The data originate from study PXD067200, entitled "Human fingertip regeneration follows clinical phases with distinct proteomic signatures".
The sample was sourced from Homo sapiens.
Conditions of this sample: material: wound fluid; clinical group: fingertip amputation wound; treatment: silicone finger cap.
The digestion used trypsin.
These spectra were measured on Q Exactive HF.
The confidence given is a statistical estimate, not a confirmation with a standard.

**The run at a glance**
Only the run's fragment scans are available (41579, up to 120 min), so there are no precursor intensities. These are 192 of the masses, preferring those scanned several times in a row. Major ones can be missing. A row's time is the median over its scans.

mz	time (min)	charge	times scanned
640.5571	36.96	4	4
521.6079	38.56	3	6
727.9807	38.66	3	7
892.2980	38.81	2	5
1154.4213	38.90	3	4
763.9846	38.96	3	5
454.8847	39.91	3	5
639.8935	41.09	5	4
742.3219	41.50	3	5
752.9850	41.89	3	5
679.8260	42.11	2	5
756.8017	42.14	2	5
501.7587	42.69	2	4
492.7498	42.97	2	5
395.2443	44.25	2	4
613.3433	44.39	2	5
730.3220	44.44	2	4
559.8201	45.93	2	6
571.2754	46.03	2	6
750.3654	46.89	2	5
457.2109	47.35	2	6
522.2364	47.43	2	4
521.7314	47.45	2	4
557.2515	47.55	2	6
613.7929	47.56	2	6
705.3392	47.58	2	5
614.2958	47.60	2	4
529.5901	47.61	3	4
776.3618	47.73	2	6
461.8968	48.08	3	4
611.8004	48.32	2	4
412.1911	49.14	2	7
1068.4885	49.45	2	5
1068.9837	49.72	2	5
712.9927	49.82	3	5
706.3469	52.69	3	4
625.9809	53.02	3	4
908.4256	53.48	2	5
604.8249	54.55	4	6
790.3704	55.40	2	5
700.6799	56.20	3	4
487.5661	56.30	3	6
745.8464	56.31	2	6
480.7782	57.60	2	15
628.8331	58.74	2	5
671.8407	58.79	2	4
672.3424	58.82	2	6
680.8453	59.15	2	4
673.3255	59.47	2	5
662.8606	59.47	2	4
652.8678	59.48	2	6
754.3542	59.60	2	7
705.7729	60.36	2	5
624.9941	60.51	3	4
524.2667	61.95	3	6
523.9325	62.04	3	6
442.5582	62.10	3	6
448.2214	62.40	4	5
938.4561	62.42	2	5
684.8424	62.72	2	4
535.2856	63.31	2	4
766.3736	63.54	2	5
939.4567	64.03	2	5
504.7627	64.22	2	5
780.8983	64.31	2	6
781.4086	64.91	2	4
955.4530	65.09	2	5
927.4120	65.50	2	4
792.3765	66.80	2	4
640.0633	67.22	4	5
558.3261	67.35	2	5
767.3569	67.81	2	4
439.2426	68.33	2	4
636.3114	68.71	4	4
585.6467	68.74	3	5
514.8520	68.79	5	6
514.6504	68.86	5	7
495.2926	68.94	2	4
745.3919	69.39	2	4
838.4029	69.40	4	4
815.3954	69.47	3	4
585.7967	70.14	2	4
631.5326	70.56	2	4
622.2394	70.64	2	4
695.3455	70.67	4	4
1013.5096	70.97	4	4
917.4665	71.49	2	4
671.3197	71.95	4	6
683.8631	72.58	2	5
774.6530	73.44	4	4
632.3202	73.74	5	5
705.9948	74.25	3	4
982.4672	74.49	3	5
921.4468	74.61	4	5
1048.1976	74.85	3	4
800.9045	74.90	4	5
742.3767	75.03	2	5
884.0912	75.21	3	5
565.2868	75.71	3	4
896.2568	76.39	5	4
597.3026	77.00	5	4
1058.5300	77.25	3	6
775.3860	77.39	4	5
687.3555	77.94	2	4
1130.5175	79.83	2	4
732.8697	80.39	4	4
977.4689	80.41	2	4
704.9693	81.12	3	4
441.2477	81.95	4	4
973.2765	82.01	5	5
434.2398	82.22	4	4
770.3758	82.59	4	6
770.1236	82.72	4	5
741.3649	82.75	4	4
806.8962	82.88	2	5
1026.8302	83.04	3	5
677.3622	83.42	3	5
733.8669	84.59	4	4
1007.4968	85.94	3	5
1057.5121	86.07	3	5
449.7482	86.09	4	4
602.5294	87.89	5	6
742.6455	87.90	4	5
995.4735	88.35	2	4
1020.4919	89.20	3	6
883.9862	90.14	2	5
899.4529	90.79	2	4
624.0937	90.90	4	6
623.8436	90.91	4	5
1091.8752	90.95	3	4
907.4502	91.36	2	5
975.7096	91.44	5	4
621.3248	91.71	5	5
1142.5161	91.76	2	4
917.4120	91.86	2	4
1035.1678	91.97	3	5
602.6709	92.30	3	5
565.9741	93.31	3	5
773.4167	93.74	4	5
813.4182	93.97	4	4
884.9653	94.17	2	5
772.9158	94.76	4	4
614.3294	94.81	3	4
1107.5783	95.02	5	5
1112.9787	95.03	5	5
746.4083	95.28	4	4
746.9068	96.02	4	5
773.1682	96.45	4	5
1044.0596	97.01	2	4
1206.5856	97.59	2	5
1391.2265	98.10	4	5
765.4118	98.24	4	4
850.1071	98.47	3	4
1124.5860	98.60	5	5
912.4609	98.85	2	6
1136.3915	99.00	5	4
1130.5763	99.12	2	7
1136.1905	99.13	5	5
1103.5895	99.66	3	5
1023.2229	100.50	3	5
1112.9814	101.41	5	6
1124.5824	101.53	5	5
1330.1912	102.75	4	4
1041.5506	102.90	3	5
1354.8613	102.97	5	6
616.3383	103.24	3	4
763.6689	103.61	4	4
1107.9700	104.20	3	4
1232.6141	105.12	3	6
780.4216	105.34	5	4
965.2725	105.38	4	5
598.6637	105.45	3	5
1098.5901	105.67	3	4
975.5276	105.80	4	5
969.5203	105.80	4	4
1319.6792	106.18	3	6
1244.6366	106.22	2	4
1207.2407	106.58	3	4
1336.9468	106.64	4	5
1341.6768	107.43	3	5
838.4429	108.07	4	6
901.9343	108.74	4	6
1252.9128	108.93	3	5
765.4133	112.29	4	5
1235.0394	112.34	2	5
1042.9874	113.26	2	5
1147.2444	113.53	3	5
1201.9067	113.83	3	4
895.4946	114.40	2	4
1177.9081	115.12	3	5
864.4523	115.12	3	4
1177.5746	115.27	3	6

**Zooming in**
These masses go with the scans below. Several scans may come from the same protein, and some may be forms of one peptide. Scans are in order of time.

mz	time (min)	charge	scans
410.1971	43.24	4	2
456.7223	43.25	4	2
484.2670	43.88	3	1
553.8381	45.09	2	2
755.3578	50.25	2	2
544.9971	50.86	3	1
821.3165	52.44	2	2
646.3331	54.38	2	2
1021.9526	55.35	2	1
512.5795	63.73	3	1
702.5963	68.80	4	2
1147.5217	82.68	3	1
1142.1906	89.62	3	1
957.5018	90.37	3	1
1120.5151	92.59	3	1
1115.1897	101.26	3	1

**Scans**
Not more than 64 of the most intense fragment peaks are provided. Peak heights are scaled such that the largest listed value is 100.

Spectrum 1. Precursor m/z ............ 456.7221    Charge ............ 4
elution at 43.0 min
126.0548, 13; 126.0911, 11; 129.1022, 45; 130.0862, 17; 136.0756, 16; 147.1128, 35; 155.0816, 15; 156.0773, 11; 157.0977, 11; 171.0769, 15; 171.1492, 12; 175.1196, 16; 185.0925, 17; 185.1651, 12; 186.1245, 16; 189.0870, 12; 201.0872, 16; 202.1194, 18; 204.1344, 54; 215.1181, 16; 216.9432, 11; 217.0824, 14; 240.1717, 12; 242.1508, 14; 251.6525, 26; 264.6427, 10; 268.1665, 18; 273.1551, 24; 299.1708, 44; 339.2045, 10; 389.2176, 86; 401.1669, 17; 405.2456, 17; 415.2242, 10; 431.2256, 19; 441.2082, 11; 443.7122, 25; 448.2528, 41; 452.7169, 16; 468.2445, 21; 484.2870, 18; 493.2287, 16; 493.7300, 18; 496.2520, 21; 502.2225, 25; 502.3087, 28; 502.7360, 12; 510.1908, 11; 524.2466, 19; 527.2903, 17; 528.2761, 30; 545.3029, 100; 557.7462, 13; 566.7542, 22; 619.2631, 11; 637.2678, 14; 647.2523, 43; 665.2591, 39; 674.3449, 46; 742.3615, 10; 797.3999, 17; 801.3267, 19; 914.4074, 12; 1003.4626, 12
Annotation: y1 (147.1128); y2 (204.1344); y4 (448.2528); y5 (545.3029); y5^2+ (273.1551); b2 (217.0824); b6 (665.2591); b10 (1003.4626); b11^2+ (566.7542); y1-H2O (129.1022); y1-NH3 (130.0862); y2-H2O (186.1245); y4-NH3 (431.2256); y5-H2O (527.2903); y5-NH3 (528.2761); y5-NH3^2+ (264.6427); b5-H2O (510.1908); b6-H2O (647.2523); b8-H2O (801.3267); b8-H2O^2+ (401.1669); b9-H2O (914.4074); b10-H2O^2+ (493.2287); b11-H2O^2+ (557.7462); a2 (189.0870); a6 (637.2678); internal PG (155.0816); internal PS-CO (157.0977); internal PS (185.0925); internal AE (201.0872); internal GIA (242.1508); internal PGI (268.1665); internal PGIA (339.2045); internal PGIAE (468.2445); b10-H2O^2+ M+1 (493.7300)
Peptide candidates:
#1 ESSSHHPGIAEFPSR(cit)GK (confidence 90%)
Source protein: Fibrinogen alpha chain (FGA, P02671)

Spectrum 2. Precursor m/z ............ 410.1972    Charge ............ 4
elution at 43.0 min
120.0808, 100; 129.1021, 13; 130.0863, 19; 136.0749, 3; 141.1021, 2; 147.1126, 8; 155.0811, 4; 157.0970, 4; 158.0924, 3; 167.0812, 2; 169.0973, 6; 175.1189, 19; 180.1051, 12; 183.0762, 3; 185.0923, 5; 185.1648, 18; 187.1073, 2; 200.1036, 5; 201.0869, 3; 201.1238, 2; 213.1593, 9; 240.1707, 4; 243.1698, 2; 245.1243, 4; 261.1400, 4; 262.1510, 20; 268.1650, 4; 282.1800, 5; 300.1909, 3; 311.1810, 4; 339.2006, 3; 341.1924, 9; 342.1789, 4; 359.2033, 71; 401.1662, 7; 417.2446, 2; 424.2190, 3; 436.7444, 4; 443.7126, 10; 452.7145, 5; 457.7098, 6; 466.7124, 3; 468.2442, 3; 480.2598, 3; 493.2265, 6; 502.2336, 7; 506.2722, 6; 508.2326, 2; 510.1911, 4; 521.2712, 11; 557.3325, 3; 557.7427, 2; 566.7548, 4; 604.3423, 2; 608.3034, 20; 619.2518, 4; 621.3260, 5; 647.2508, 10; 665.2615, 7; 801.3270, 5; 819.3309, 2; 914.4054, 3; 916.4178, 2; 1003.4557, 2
Compared with scan 1, the neutral mass is about 186.10 Da lighter. Shared peaks include scan 1's b6, b10 and b11^2+. Moved by the same mass, divided by the ion's charge: that scan's y4 to 262.1510 (y2 here), y5 to 359.2033 (y3 here), y5^2+ to 180.1051 (y3^2+ here).
Annotation: y1 (175.1189); y2 (262.1510); y3 (359.2033); y3^2+ (180.1051); y4 (506.2722); b6 (665.2615); b8 (819.3309); b9^2+ (466.7124); b10 (1003.4557); b10^2+ (502.2336); b11^2+ (566.7548); y1-NH3 (158.0924); y2-NH3 (245.1243); y3-H2O (341.1924); y3-NH3 (342.1789); b5-H2O (510.1911); b6-H2O (647.2508); b8-H2O (801.3270); b8-H2O^2+ (401.1662); b9-H2O (914.4054); b9-H2O^2+ (457.7098); b10-H2O^2+ (493.2265); b11-H2O^2+ (557.7427); internal PG (155.0811); internal PS-CO (157.0970); internal PS-H2O (167.0812); internal AE-H2O (183.0762); internal PS (185.0923); internal AE (201.0869); internal PGI (268.1650); internal PGIA (339.2006); internal PGIAE (468.2442); Imm-F (120.0808)
Peptide candidates:
#1 ESSSHHPGIAEFPSR (confidence 99%)
Source protein: Fibrinogen alpha chain (FGA, P02671)

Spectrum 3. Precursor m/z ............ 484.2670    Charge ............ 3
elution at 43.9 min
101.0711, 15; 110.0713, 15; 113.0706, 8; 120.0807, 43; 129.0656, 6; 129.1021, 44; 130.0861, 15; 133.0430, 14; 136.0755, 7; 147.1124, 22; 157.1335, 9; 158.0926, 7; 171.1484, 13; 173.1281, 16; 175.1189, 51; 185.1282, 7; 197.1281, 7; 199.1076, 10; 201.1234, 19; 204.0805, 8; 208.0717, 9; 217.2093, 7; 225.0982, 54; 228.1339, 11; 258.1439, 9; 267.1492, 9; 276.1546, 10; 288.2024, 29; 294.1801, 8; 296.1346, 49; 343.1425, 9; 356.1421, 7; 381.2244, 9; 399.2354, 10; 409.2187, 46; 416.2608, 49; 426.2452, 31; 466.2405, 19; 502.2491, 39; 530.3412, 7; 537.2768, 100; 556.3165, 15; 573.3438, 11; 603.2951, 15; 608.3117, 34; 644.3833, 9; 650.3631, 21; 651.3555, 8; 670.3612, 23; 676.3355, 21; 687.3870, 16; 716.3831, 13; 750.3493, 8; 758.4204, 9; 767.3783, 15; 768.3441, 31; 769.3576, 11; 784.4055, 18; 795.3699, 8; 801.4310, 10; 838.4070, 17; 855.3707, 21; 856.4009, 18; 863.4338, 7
Annotation: y1 (175.1189); y2 (288.2024); y3 (416.2608); y4 (573.3438); y5 (687.3870); y6 (801.4310); b2 (225.0982); b3 (296.1346); b4 (409.2187); b5 (537.2768); b6 (650.3631); y1-NH3 (158.0926); y3-NH3 (399.2354); y4-NH3 (556.3165); y5-NH3 (670.3612); y6-NH3 (784.4055); a4 (381.2244); internal AL-CO (157.1335); internal AL (185.1282); internal LN (228.1339); Imm-Q (101.0711); Imm-H (110.0713)
Peptide candidates:
#1 SHALQLNNR(cit)QIR (confidence 90%)
Source protein: Complement C4-B (C4B, P0C0L5) (or a close relative)

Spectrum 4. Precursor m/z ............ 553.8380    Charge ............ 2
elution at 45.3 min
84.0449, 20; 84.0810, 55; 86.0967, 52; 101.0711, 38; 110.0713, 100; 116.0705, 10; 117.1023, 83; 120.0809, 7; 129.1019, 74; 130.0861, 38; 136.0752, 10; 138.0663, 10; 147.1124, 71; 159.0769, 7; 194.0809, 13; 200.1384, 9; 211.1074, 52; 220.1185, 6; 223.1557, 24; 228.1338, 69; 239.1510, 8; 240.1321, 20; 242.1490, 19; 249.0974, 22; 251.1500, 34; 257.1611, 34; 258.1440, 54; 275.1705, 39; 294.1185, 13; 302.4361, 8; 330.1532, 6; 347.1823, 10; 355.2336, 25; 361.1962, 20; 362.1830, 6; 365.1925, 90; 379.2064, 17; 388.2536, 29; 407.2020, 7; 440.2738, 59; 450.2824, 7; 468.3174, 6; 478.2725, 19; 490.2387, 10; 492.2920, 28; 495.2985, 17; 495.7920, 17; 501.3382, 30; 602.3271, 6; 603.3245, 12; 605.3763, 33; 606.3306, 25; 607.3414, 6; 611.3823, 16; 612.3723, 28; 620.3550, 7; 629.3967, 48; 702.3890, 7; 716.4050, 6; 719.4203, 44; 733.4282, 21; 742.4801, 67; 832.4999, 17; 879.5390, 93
Annotation: y1 (147.1124); y2 (275.1705); y3 (388.2536); y4 (501.3382); y5 (629.3967); y6 (742.4801); y7 (879.5390); y7^2+ (440.2738); b2 (228.1338); b3 (365.1925); b4 (478.2725); b5 (606.3306); b6 (719.4203); b7 (832.4999); y1-H2O (129.1019); y1-NH3 (130.0861); y2-H2O (257.1611); y2-NH3 (258.1440); y5-NH3 (612.3723); y8-NH3^2+ (495.7920); b2-NH3 (211.1074); b3-H2O (347.1823); b6-NH3 (702.3890); a2 (200.1384); a4 (450.2824); internal HI-CO (223.1557); internal IQ (242.1490); internal HI (251.1500); internal IQL (355.2336); internal QHI (379.2064); internal IQLL (468.3174); internal HIQL (492.2920); Imm-Q-NH3 (84.0449); Imm-K-NH3 (84.0810); Imm-L/I (86.0967); Imm-Q (101.0711); Imm-H (110.0713)
Peptide candidates:
#1 VQHIQLLQK (confidence 99%)
Source protein: Fibrinogen alpha chain (FGA, P02671)

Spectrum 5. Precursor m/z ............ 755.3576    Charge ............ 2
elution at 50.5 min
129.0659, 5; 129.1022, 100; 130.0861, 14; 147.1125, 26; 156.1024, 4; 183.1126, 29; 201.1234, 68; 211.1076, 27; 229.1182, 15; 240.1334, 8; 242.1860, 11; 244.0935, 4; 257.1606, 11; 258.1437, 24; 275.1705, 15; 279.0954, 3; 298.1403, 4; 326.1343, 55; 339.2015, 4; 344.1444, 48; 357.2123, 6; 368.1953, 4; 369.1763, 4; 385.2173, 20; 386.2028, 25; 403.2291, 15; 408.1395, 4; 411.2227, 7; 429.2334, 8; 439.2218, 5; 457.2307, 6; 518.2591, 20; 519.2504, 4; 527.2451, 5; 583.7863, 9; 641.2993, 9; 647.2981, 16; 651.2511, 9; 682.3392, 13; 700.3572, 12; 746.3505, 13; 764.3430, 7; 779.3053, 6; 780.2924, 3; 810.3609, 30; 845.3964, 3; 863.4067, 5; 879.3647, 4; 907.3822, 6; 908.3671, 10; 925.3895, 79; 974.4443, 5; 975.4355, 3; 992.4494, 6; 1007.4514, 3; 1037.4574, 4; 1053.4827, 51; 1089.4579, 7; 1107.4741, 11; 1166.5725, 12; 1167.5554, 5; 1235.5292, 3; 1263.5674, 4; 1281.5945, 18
Annotation: y1 (147.1125); y2 (275.1705); y3 (403.2291); y4 (518.2591); y5 (647.2981); y6 (810.3609); y7 (925.3895); y8 (1053.4827); y8^2+ (527.2451); y9 (1166.5725); y9^2+ (583.7863); y10 (1281.5945); y10^2+ (641.2993); b2 (229.1182); b3 (344.1444); b4 (457.2307); b7 (863.4067); b8 (992.4494); b9 (1107.4741); b10 (1235.5292); y1-H2O (129.1022); y1-NH3 (130.0861); y2-H2O (257.1606); y2-NH3 (258.1437); y3-H2O (385.2173); y3-NH3 (386.2028); y7-H2O (907.3822); y7-NH3 (908.3671); b2-H2O (211.1076); b3-H2O (326.1343); b4-H2O (439.2218); b6-H2O (682.3392); b7-H2O (845.3964); b8-H2O (974.4443); b8-NH3 (975.4355); a2 (201.1234); a4 (429.2334); parent-H2O^2+ (746.3505); internal LK (242.1860); internal DQ (244.0935); internal DY (279.0954); internal DLK (357.2123); internal DYE (408.1395)
Peptide candidates:
#1 EVDLKDYEDQQK (confidence 99%)
Source protein: Fibrinogen alpha chain (FGA, P02671)

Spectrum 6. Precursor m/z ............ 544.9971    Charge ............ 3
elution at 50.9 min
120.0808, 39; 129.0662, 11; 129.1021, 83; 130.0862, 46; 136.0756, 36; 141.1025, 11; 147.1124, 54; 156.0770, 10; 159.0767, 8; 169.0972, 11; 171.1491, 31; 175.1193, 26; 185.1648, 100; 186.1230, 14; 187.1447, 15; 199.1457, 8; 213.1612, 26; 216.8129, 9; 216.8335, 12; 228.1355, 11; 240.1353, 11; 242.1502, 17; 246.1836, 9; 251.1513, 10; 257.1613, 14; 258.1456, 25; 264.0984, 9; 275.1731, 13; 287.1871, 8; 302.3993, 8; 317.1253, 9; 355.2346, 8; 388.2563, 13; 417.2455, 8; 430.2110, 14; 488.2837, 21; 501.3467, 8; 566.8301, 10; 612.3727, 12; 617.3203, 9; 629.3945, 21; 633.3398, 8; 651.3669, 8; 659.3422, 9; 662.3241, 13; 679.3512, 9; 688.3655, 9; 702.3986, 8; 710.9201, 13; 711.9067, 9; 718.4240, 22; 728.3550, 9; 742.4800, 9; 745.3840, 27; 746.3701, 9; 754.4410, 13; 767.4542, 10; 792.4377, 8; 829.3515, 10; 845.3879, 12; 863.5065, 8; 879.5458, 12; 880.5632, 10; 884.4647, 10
Relative to scan 4, the neutral mass is about 526.31 Da heavier. Recurring here: scan 4's y1, y2, y3, y4, y5, y6 and y7. Moved by the same mass: that scan's b2 to 754.4410 (b6 here).
Annotation: y1 (147.1124); y2 (275.1731); y3 (388.2563); y4 (501.3467); y5 (629.3945); y6 (742.4800); y7 (879.5458); y11^2+ (710.9201); y12^2+ (767.4542); b2 (213.1612); b6 (754.4410); b9^2+ (566.8301); y1-H2O (129.1021); y1-NH3 (130.0862); y2-H2O (257.1613); y2-NH3 (258.1456); y5-NH3 (612.3727); y11-NH3^2+ (702.3986); a2 (185.1648); internal IQL (355.2346)
Peptide candidates:
#1 VIEK(cam)VQHIQLLQK (confidence 55%)
#2 VIE(cam)KVQHIQLLQK (confidence 20%)
#3 something unlisted (confidence 25%)
The fragments leave the site open.
Source protein: Fibrinogen alpha chain (FGA, P02671), if the peptide is right

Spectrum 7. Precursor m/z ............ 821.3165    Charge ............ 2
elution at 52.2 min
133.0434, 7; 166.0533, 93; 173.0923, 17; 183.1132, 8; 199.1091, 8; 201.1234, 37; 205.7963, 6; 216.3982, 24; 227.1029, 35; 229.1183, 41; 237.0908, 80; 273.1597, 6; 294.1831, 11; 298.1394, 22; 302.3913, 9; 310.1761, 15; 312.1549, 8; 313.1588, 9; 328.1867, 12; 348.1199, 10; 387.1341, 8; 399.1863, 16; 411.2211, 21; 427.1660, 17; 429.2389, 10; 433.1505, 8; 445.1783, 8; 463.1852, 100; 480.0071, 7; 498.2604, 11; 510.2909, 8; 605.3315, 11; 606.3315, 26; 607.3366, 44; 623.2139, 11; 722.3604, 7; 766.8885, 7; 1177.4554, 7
Annotation: y1 (166.0533); y2 (237.0908); y4 (463.1852); y5 (623.2139); b2 (229.1183); b3 (328.1867); b4 (429.2389); y2-CH4SO (173.0923); y3-H2O (348.1199); y4-CH4SO (399.1863); y4-H2O (445.1783); b3-H2O (310.1761); b4-H2O (411.2211); b5-H2O (498.2604); a2 (201.1234); internal PE-CO (199.1091); internal PE (227.1029); internal PEA (298.1394); internal C(cam)PE (387.1341); Imm-C(cam) (133.0434)
Peptide candidates:
#1 EVVTSEDGSDC(cam)PEAM(ox) (confidence 99%)
Source protein: Fibrinogen alpha chain (FGA, P02671)

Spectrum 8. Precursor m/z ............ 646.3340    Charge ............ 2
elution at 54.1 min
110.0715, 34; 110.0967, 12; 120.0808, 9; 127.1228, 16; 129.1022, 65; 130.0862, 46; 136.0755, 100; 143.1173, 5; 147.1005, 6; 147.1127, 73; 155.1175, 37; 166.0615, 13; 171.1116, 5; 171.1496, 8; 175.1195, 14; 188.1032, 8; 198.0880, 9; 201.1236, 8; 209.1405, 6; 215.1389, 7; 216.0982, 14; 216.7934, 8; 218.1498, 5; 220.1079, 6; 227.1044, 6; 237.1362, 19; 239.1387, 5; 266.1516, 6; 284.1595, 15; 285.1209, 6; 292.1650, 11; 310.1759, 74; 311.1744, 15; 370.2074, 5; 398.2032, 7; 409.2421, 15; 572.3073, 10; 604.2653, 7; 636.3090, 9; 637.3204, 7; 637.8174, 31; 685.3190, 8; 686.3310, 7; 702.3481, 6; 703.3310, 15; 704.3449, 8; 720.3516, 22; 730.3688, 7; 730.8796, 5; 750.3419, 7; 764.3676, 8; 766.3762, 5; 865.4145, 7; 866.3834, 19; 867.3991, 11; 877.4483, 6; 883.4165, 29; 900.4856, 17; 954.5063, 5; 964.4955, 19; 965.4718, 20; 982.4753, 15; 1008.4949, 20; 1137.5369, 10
Annotation: y1 (147.1127); y2 (310.1759); y3 (409.2421); y4 (572.3073); y8 (1008.4949); y9 (1137.5369); b1 (155.1175); b2 (284.1595); b6 (720.3516); b7 (883.4165); b8 (982.4753); y1-H2O (129.1022); y1-NH3 (130.0862); y2-H2O (292.1650); b2-H2O (266.1516); b5-NH3 (604.2653); b6-H2O (702.3481); b6-NH3 (703.3310); b7-H2O (865.4145); b7-NH3 (866.3834); b8-NH3 (965.4718); a1 (127.1228); parent-H2O^2+ (637.3204); parent-NH3^2+ (637.8174); Imm-Y (136.0755)
Peptide candidates:
#1 (+26)-KESYSVYVYK (confidence 90%)
Source protein: Histone H2B type 1-D (H2BC5, P58876) (or a close relative)

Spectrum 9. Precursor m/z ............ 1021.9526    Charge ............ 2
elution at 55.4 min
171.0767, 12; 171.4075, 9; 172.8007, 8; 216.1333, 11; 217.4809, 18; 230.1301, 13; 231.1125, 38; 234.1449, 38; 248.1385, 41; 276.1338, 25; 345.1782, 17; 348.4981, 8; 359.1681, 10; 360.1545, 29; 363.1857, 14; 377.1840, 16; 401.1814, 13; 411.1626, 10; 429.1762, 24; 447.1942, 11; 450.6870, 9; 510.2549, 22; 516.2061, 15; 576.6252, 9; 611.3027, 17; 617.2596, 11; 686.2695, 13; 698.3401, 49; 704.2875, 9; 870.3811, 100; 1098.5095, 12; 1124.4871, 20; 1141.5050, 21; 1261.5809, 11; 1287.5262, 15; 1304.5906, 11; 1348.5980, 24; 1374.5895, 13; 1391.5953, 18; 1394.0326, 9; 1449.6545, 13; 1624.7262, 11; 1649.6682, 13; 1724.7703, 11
Annotation: y2 (234.1449); y3 (363.1857); y4 (510.2549); y5 (611.3027); y6 (698.3401); y8 (870.3811); y10 (1141.5050); y11 (1304.5906); y12 (1391.5953); b2 (276.1338); b3 (377.1840); y2-H2O (216.1333); y3-H2O (345.1782); y10-NH3 (1124.4871); y11-NH3 (1287.5262); y12-NH3 (1374.5895); y15-NH3 (1649.6682); b3-H2O (359.1681); b3-NH3 (360.1545); b4-NH3 (447.1942); a2 (248.1385)
Peptide candidates:
#1 QFTSSTSYNR(cit)GDSTFESK (confidence 98%)
Source protein: Fibrinogen alpha chain (FGA, P02671)

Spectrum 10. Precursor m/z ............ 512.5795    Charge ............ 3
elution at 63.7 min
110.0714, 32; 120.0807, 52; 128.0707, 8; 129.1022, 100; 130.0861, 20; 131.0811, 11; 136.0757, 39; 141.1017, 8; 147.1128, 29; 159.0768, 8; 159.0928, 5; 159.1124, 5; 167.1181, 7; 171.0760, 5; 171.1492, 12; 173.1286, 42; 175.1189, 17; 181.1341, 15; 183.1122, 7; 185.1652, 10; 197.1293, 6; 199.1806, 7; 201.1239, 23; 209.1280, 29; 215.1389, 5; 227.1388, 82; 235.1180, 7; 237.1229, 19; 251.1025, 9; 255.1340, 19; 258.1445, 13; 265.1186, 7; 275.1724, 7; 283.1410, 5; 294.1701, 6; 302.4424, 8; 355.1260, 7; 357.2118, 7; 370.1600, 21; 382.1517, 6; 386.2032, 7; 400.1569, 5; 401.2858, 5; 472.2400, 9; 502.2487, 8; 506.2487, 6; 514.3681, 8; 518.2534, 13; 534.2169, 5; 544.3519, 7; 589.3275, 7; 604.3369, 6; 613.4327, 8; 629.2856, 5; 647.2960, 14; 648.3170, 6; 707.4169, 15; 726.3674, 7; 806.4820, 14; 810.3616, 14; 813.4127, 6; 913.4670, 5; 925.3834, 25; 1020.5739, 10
Compared with scan 5, the neutral mass is about 26.02 Da heavier. The peaks in common include that scan's y1, y2, y4, y5, y6 and y7. Moved by the same mass: that scan's b2 to 255.1340, b3 to 370.1600.
Annotation: y1 (147.1128); y2 (275.1724); y4 (518.2534); y5 (647.2960); y6 (810.3616); y7 (925.3834); b2 (255.1340); b3 (370.1600); b6 (726.3674); y1-H2O (129.1022); y1-NH3 (130.0861); y2-NH3 (258.1445); y3-NH3 (386.2032); y5-H2O (629.2856); b2-H2O (237.1229); a1 (128.0707); a2 (227.1388); internal DLK (357.2118); internal DLKD (472.2400); Imm-Y (136.0757)
Peptide candidates:
#1 (+26)-EVDLKDYEDQQK (confidence 85%)
#2 something unlisted (confidence 15%)
Source protein: Fibrinogen alpha chain (FGA, P02671)

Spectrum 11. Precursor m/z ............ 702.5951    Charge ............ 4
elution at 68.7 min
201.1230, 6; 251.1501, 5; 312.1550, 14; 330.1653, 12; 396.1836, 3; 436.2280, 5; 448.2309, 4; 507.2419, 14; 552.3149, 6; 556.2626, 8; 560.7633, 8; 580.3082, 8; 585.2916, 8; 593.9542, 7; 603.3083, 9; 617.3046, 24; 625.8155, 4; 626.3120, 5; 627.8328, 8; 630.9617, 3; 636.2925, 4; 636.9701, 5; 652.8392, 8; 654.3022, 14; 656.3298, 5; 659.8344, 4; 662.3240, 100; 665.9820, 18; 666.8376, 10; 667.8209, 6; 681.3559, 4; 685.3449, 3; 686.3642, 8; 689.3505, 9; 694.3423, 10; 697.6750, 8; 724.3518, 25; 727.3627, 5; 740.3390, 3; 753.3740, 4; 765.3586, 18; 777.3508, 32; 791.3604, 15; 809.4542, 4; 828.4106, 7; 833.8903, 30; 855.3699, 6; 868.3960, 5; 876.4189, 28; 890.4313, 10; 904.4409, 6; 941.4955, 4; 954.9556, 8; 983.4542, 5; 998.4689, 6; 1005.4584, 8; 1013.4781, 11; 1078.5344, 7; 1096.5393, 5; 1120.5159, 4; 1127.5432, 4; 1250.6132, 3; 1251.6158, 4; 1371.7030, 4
Annotation: y3 (448.2309); y4 (585.2916); y5 (656.3298); y6 (727.3627); y7 (828.4106); y8 (941.4955); y12 (1371.7030); y12^2+ (686.3642); b20^3+ (694.3423)
Peptide candidates:
#1 GN(deam)PGSHFC(cam)GGTLIHPSFVLTAAHC(cam)LR (confidence 55%)
#2 GNPGSHFC(cam)GGTLIHPSFVLTAAHC(cam)LR picked at isotope +1 (confidence 25%)
#3 something unlisted (confidence 20%)
A deamidated peptide is hard to tell from a heavier isotope of the unmodified one.
Source protein: Myeloblastin (PRTN3, P24158), if the peptide is right

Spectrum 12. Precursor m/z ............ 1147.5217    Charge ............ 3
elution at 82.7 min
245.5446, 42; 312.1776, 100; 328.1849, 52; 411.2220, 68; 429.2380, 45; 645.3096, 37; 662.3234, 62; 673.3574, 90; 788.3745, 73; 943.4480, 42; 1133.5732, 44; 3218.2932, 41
Annotation: y2 (312.1776); b3 (328.1849); b4 (429.2380); b6 (645.3096); b4-H2O (411.2220)
Peptide candidates:
#1 EVVTSEDGSDC(cam)PEAM(ox)DLGTLSGIGTLDGFRHR picked at isotope +3 (confidence 50%)
#2 something unlisted (confidence 50%)
Source protein: Fibrinogen alpha chain (FGA, P02671), if the peptide is right

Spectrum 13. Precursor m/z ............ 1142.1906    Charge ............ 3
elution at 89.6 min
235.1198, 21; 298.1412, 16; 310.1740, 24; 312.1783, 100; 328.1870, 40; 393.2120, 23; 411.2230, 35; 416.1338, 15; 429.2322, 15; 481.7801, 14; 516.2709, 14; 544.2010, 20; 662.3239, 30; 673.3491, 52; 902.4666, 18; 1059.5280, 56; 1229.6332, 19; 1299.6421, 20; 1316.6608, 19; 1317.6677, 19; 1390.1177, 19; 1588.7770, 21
Annotation: y2 (312.1783); b3 (328.1870); b4 (429.2322); b5 (516.2709); b3-H2O (310.1740); b4-H2O (411.2230); internal PEA (298.1412)
Peptide candidates:
#1 EVVTSEDGSDC(cam)PEAMDLGTLSGIGTLDGFRHR picked at isotope +3 (confidence 60%)
#2 something unlisted (confidence 40%)
Source protein: Fibrinogen alpha chain (FGA, P02671), if the peptide is right

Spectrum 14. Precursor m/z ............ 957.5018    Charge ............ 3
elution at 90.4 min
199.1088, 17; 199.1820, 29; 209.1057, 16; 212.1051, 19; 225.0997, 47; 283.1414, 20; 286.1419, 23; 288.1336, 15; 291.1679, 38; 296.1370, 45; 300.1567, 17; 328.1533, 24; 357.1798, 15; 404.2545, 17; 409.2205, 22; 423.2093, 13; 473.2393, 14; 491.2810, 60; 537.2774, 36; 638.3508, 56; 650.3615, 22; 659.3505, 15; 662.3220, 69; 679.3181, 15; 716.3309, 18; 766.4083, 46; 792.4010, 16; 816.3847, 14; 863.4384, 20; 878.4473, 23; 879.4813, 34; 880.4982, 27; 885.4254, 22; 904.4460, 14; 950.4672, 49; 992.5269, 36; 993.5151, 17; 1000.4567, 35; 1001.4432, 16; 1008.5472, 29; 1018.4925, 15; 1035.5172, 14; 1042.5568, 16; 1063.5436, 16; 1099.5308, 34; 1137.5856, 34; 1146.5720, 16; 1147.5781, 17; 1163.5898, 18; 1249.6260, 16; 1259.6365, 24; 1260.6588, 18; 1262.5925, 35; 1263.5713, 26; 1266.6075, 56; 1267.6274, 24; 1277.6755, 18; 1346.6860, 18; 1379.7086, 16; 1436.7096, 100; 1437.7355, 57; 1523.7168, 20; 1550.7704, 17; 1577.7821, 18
Annotation: y3 (291.1679); y4 (404.2545); y5 (491.2810); y6 (638.3508); y7 (766.4083); y8 (879.4813); y9 (1008.5472); y10 (1137.5856); y11 (1266.6075); y12 (1379.7086); y13 (1436.7096); b2 (225.0997); b3 (296.1370); b4 (409.2205); b5 (537.2774); b6 (650.3615); b8 (878.4473); b10 (1163.5898); b10-NH3 (1146.5720); b11-NH3 (1259.6365); internal GLE (300.1567); b10-NH3 M+1 (1147.5781)
Peptide candidates:
#1 SHALQLNNRQ(deam)IRGLEEELQFSLGSK picked at isotope +2 (confidence 40%)
#2 SHALQLNN(deam)RQIRGLEEELQFSLGSK picked at isotope +2 (confidence 30%)
#3 SHALQLN(deam)NRQIRGLEEELQFSLGSK picked at isotope +2 (confidence 10%)
#4 SHALQLNNRQIRGLEEELQFSLGSK picked at isotope +3 (confidence 10%)
A deamidated peptide is hard to tell from a heavier isotope of the unmodified one.
Source protein: Complement C4-B (C4B, P0C0L5) (or a close relative)

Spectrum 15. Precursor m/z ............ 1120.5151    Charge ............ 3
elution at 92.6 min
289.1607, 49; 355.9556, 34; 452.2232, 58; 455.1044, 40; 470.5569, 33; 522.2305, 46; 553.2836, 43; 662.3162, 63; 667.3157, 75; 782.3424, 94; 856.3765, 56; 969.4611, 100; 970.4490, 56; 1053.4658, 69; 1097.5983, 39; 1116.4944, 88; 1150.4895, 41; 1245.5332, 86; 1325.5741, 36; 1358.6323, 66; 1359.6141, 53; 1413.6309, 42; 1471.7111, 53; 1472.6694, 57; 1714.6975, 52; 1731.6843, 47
Annotation: y2 (289.1607); y3 (452.2232); y5 (667.3157); y6 (782.3424); y8 (1053.4658); y11 (1325.5741); y23^2+ (1359.6141); b8 (856.3765); b9 (969.4611); b10 (1116.4944); b11 (1245.5332); b12 (1358.6323); b13 (1471.7111); y9-NH3 (1150.4895); y15-NH3 (1714.6975); b5-H2O (522.2305)
Peptide candidates:
#1 DSHSLTTNIM(ox)EILRGDFSSANN(deam)RDNTYNR picked at isotope +1 (confidence 50%)
#2 DSHSLTTNIM(ox)EILRGDFSSAN(deam)NRDNTYNR picked at isotope +1 (confidence 35%)
Source protein: Fibrinogen alpha chain (FGA, P02671)

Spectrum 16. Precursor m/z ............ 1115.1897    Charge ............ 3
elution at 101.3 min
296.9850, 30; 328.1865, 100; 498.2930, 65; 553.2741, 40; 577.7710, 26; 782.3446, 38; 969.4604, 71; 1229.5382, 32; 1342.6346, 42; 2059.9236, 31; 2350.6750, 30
Annotation: y4 (553.2741); b9 (969.4604); b11 (1229.5382); b12 (1342.6346)
Peptide candidates:
#1 DSHSLTTNIMEILRGDFSSANNRDN(deam)TYNR picked at isotope +1 (confidence 25%)
#2 DSHSLTTNIMEILRGDFSSANNRDNTYNR picked at isotope +2 (confidence 20%)
#3 DSHSLTTNIMEILRGDFSSAN(deam)NRDNTYNR picked at isotope +1 (confidence 5%)
#4 DSHSLTTNIMEILRGDFSSANN(deam)RDNTYNR picked at isotope +1 (confidence 5%)
#5 something unlisted (confidence 45%)
A deamidated peptide is hard to tell from a heavier isotope of the unmodified one.
Source protein: Fibrinogen alpha chain (FGA, P02671), if the peptide is right

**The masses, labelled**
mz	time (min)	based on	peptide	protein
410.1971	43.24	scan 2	ESSSHHPGIAEFPSR	FGA
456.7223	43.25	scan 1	ESSSHHPGIAEFPSR(cit)GK	FGA
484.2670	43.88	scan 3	SHALQLNNR(cit)QIR	C4B (or a close relative)
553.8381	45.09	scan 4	VQHIQLLQK	FGA
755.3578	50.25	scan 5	EVDLKDYEDQQK	FGA
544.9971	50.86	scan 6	VIEK(cam)VQHIQLLQK (uncertain)	FGA, if the peptide is right
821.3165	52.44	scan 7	EVVTSEDGSDC(cam)PEAM(ox)	FGA
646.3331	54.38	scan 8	(+26)-KESYSVYVYK	H2BC5 (or a close relative)
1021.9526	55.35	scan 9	QFTSSTSYNR(cit)GDSTFESK	FGA
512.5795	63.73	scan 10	(+26)-EVDLKDYEDQQK	FGA
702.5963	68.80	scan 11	GN(deam)PGSHFC(cam)GGTLIHPSFVLTAAHC(cam)LR (uncertain)	PRTN3, if the peptide is right
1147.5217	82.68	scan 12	EVVTSEDGSDC(cam)PEAM(ox)DLGTLSGIGTLDGFRHR picked at isotope +3 (only a guess)	FGA, if the peptide is right
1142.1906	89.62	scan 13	EVVTSEDGSDC(cam)PEAMDLGTLSGIGTLDGFRHR picked at isotope +3 (uncertain)	FGA, if the peptide is right
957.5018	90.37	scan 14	SHALQLNNRQ(deam)IRGLEEELQFSLGSK picked at isotope +2 (uncertain)	C4B (or a close relative)
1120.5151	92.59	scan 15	DSHSLTTNIM(ox)EILRGDFSSANN(deam)RDNTYNR picked at isotope +1 (uncertain)	FGA
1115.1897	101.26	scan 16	DSHSLTTNIMEILRGDFSSANNRDN(deam)TYNR picked at isotope +1 (only a guess)	FGA, if the peptide is right

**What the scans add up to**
- Scans 1, 2, 4, 5, 7, 9, 10 and 15: 7 peptides of Fibrinogen alpha chain (FGA, P02671). These scans cover residues 101-129, 149-157, 191-202, 481-495, 559-575 and 582-599 of its 866 residues. Scans 6, 12, 13 and 16 may belong here too.
- Scans 3 and 14: 2 peptides of Complement C4-B (C4B, P0C0L5). These scans cover residues 1341-1365 of its 1744 residues. Each could also come from a close relative.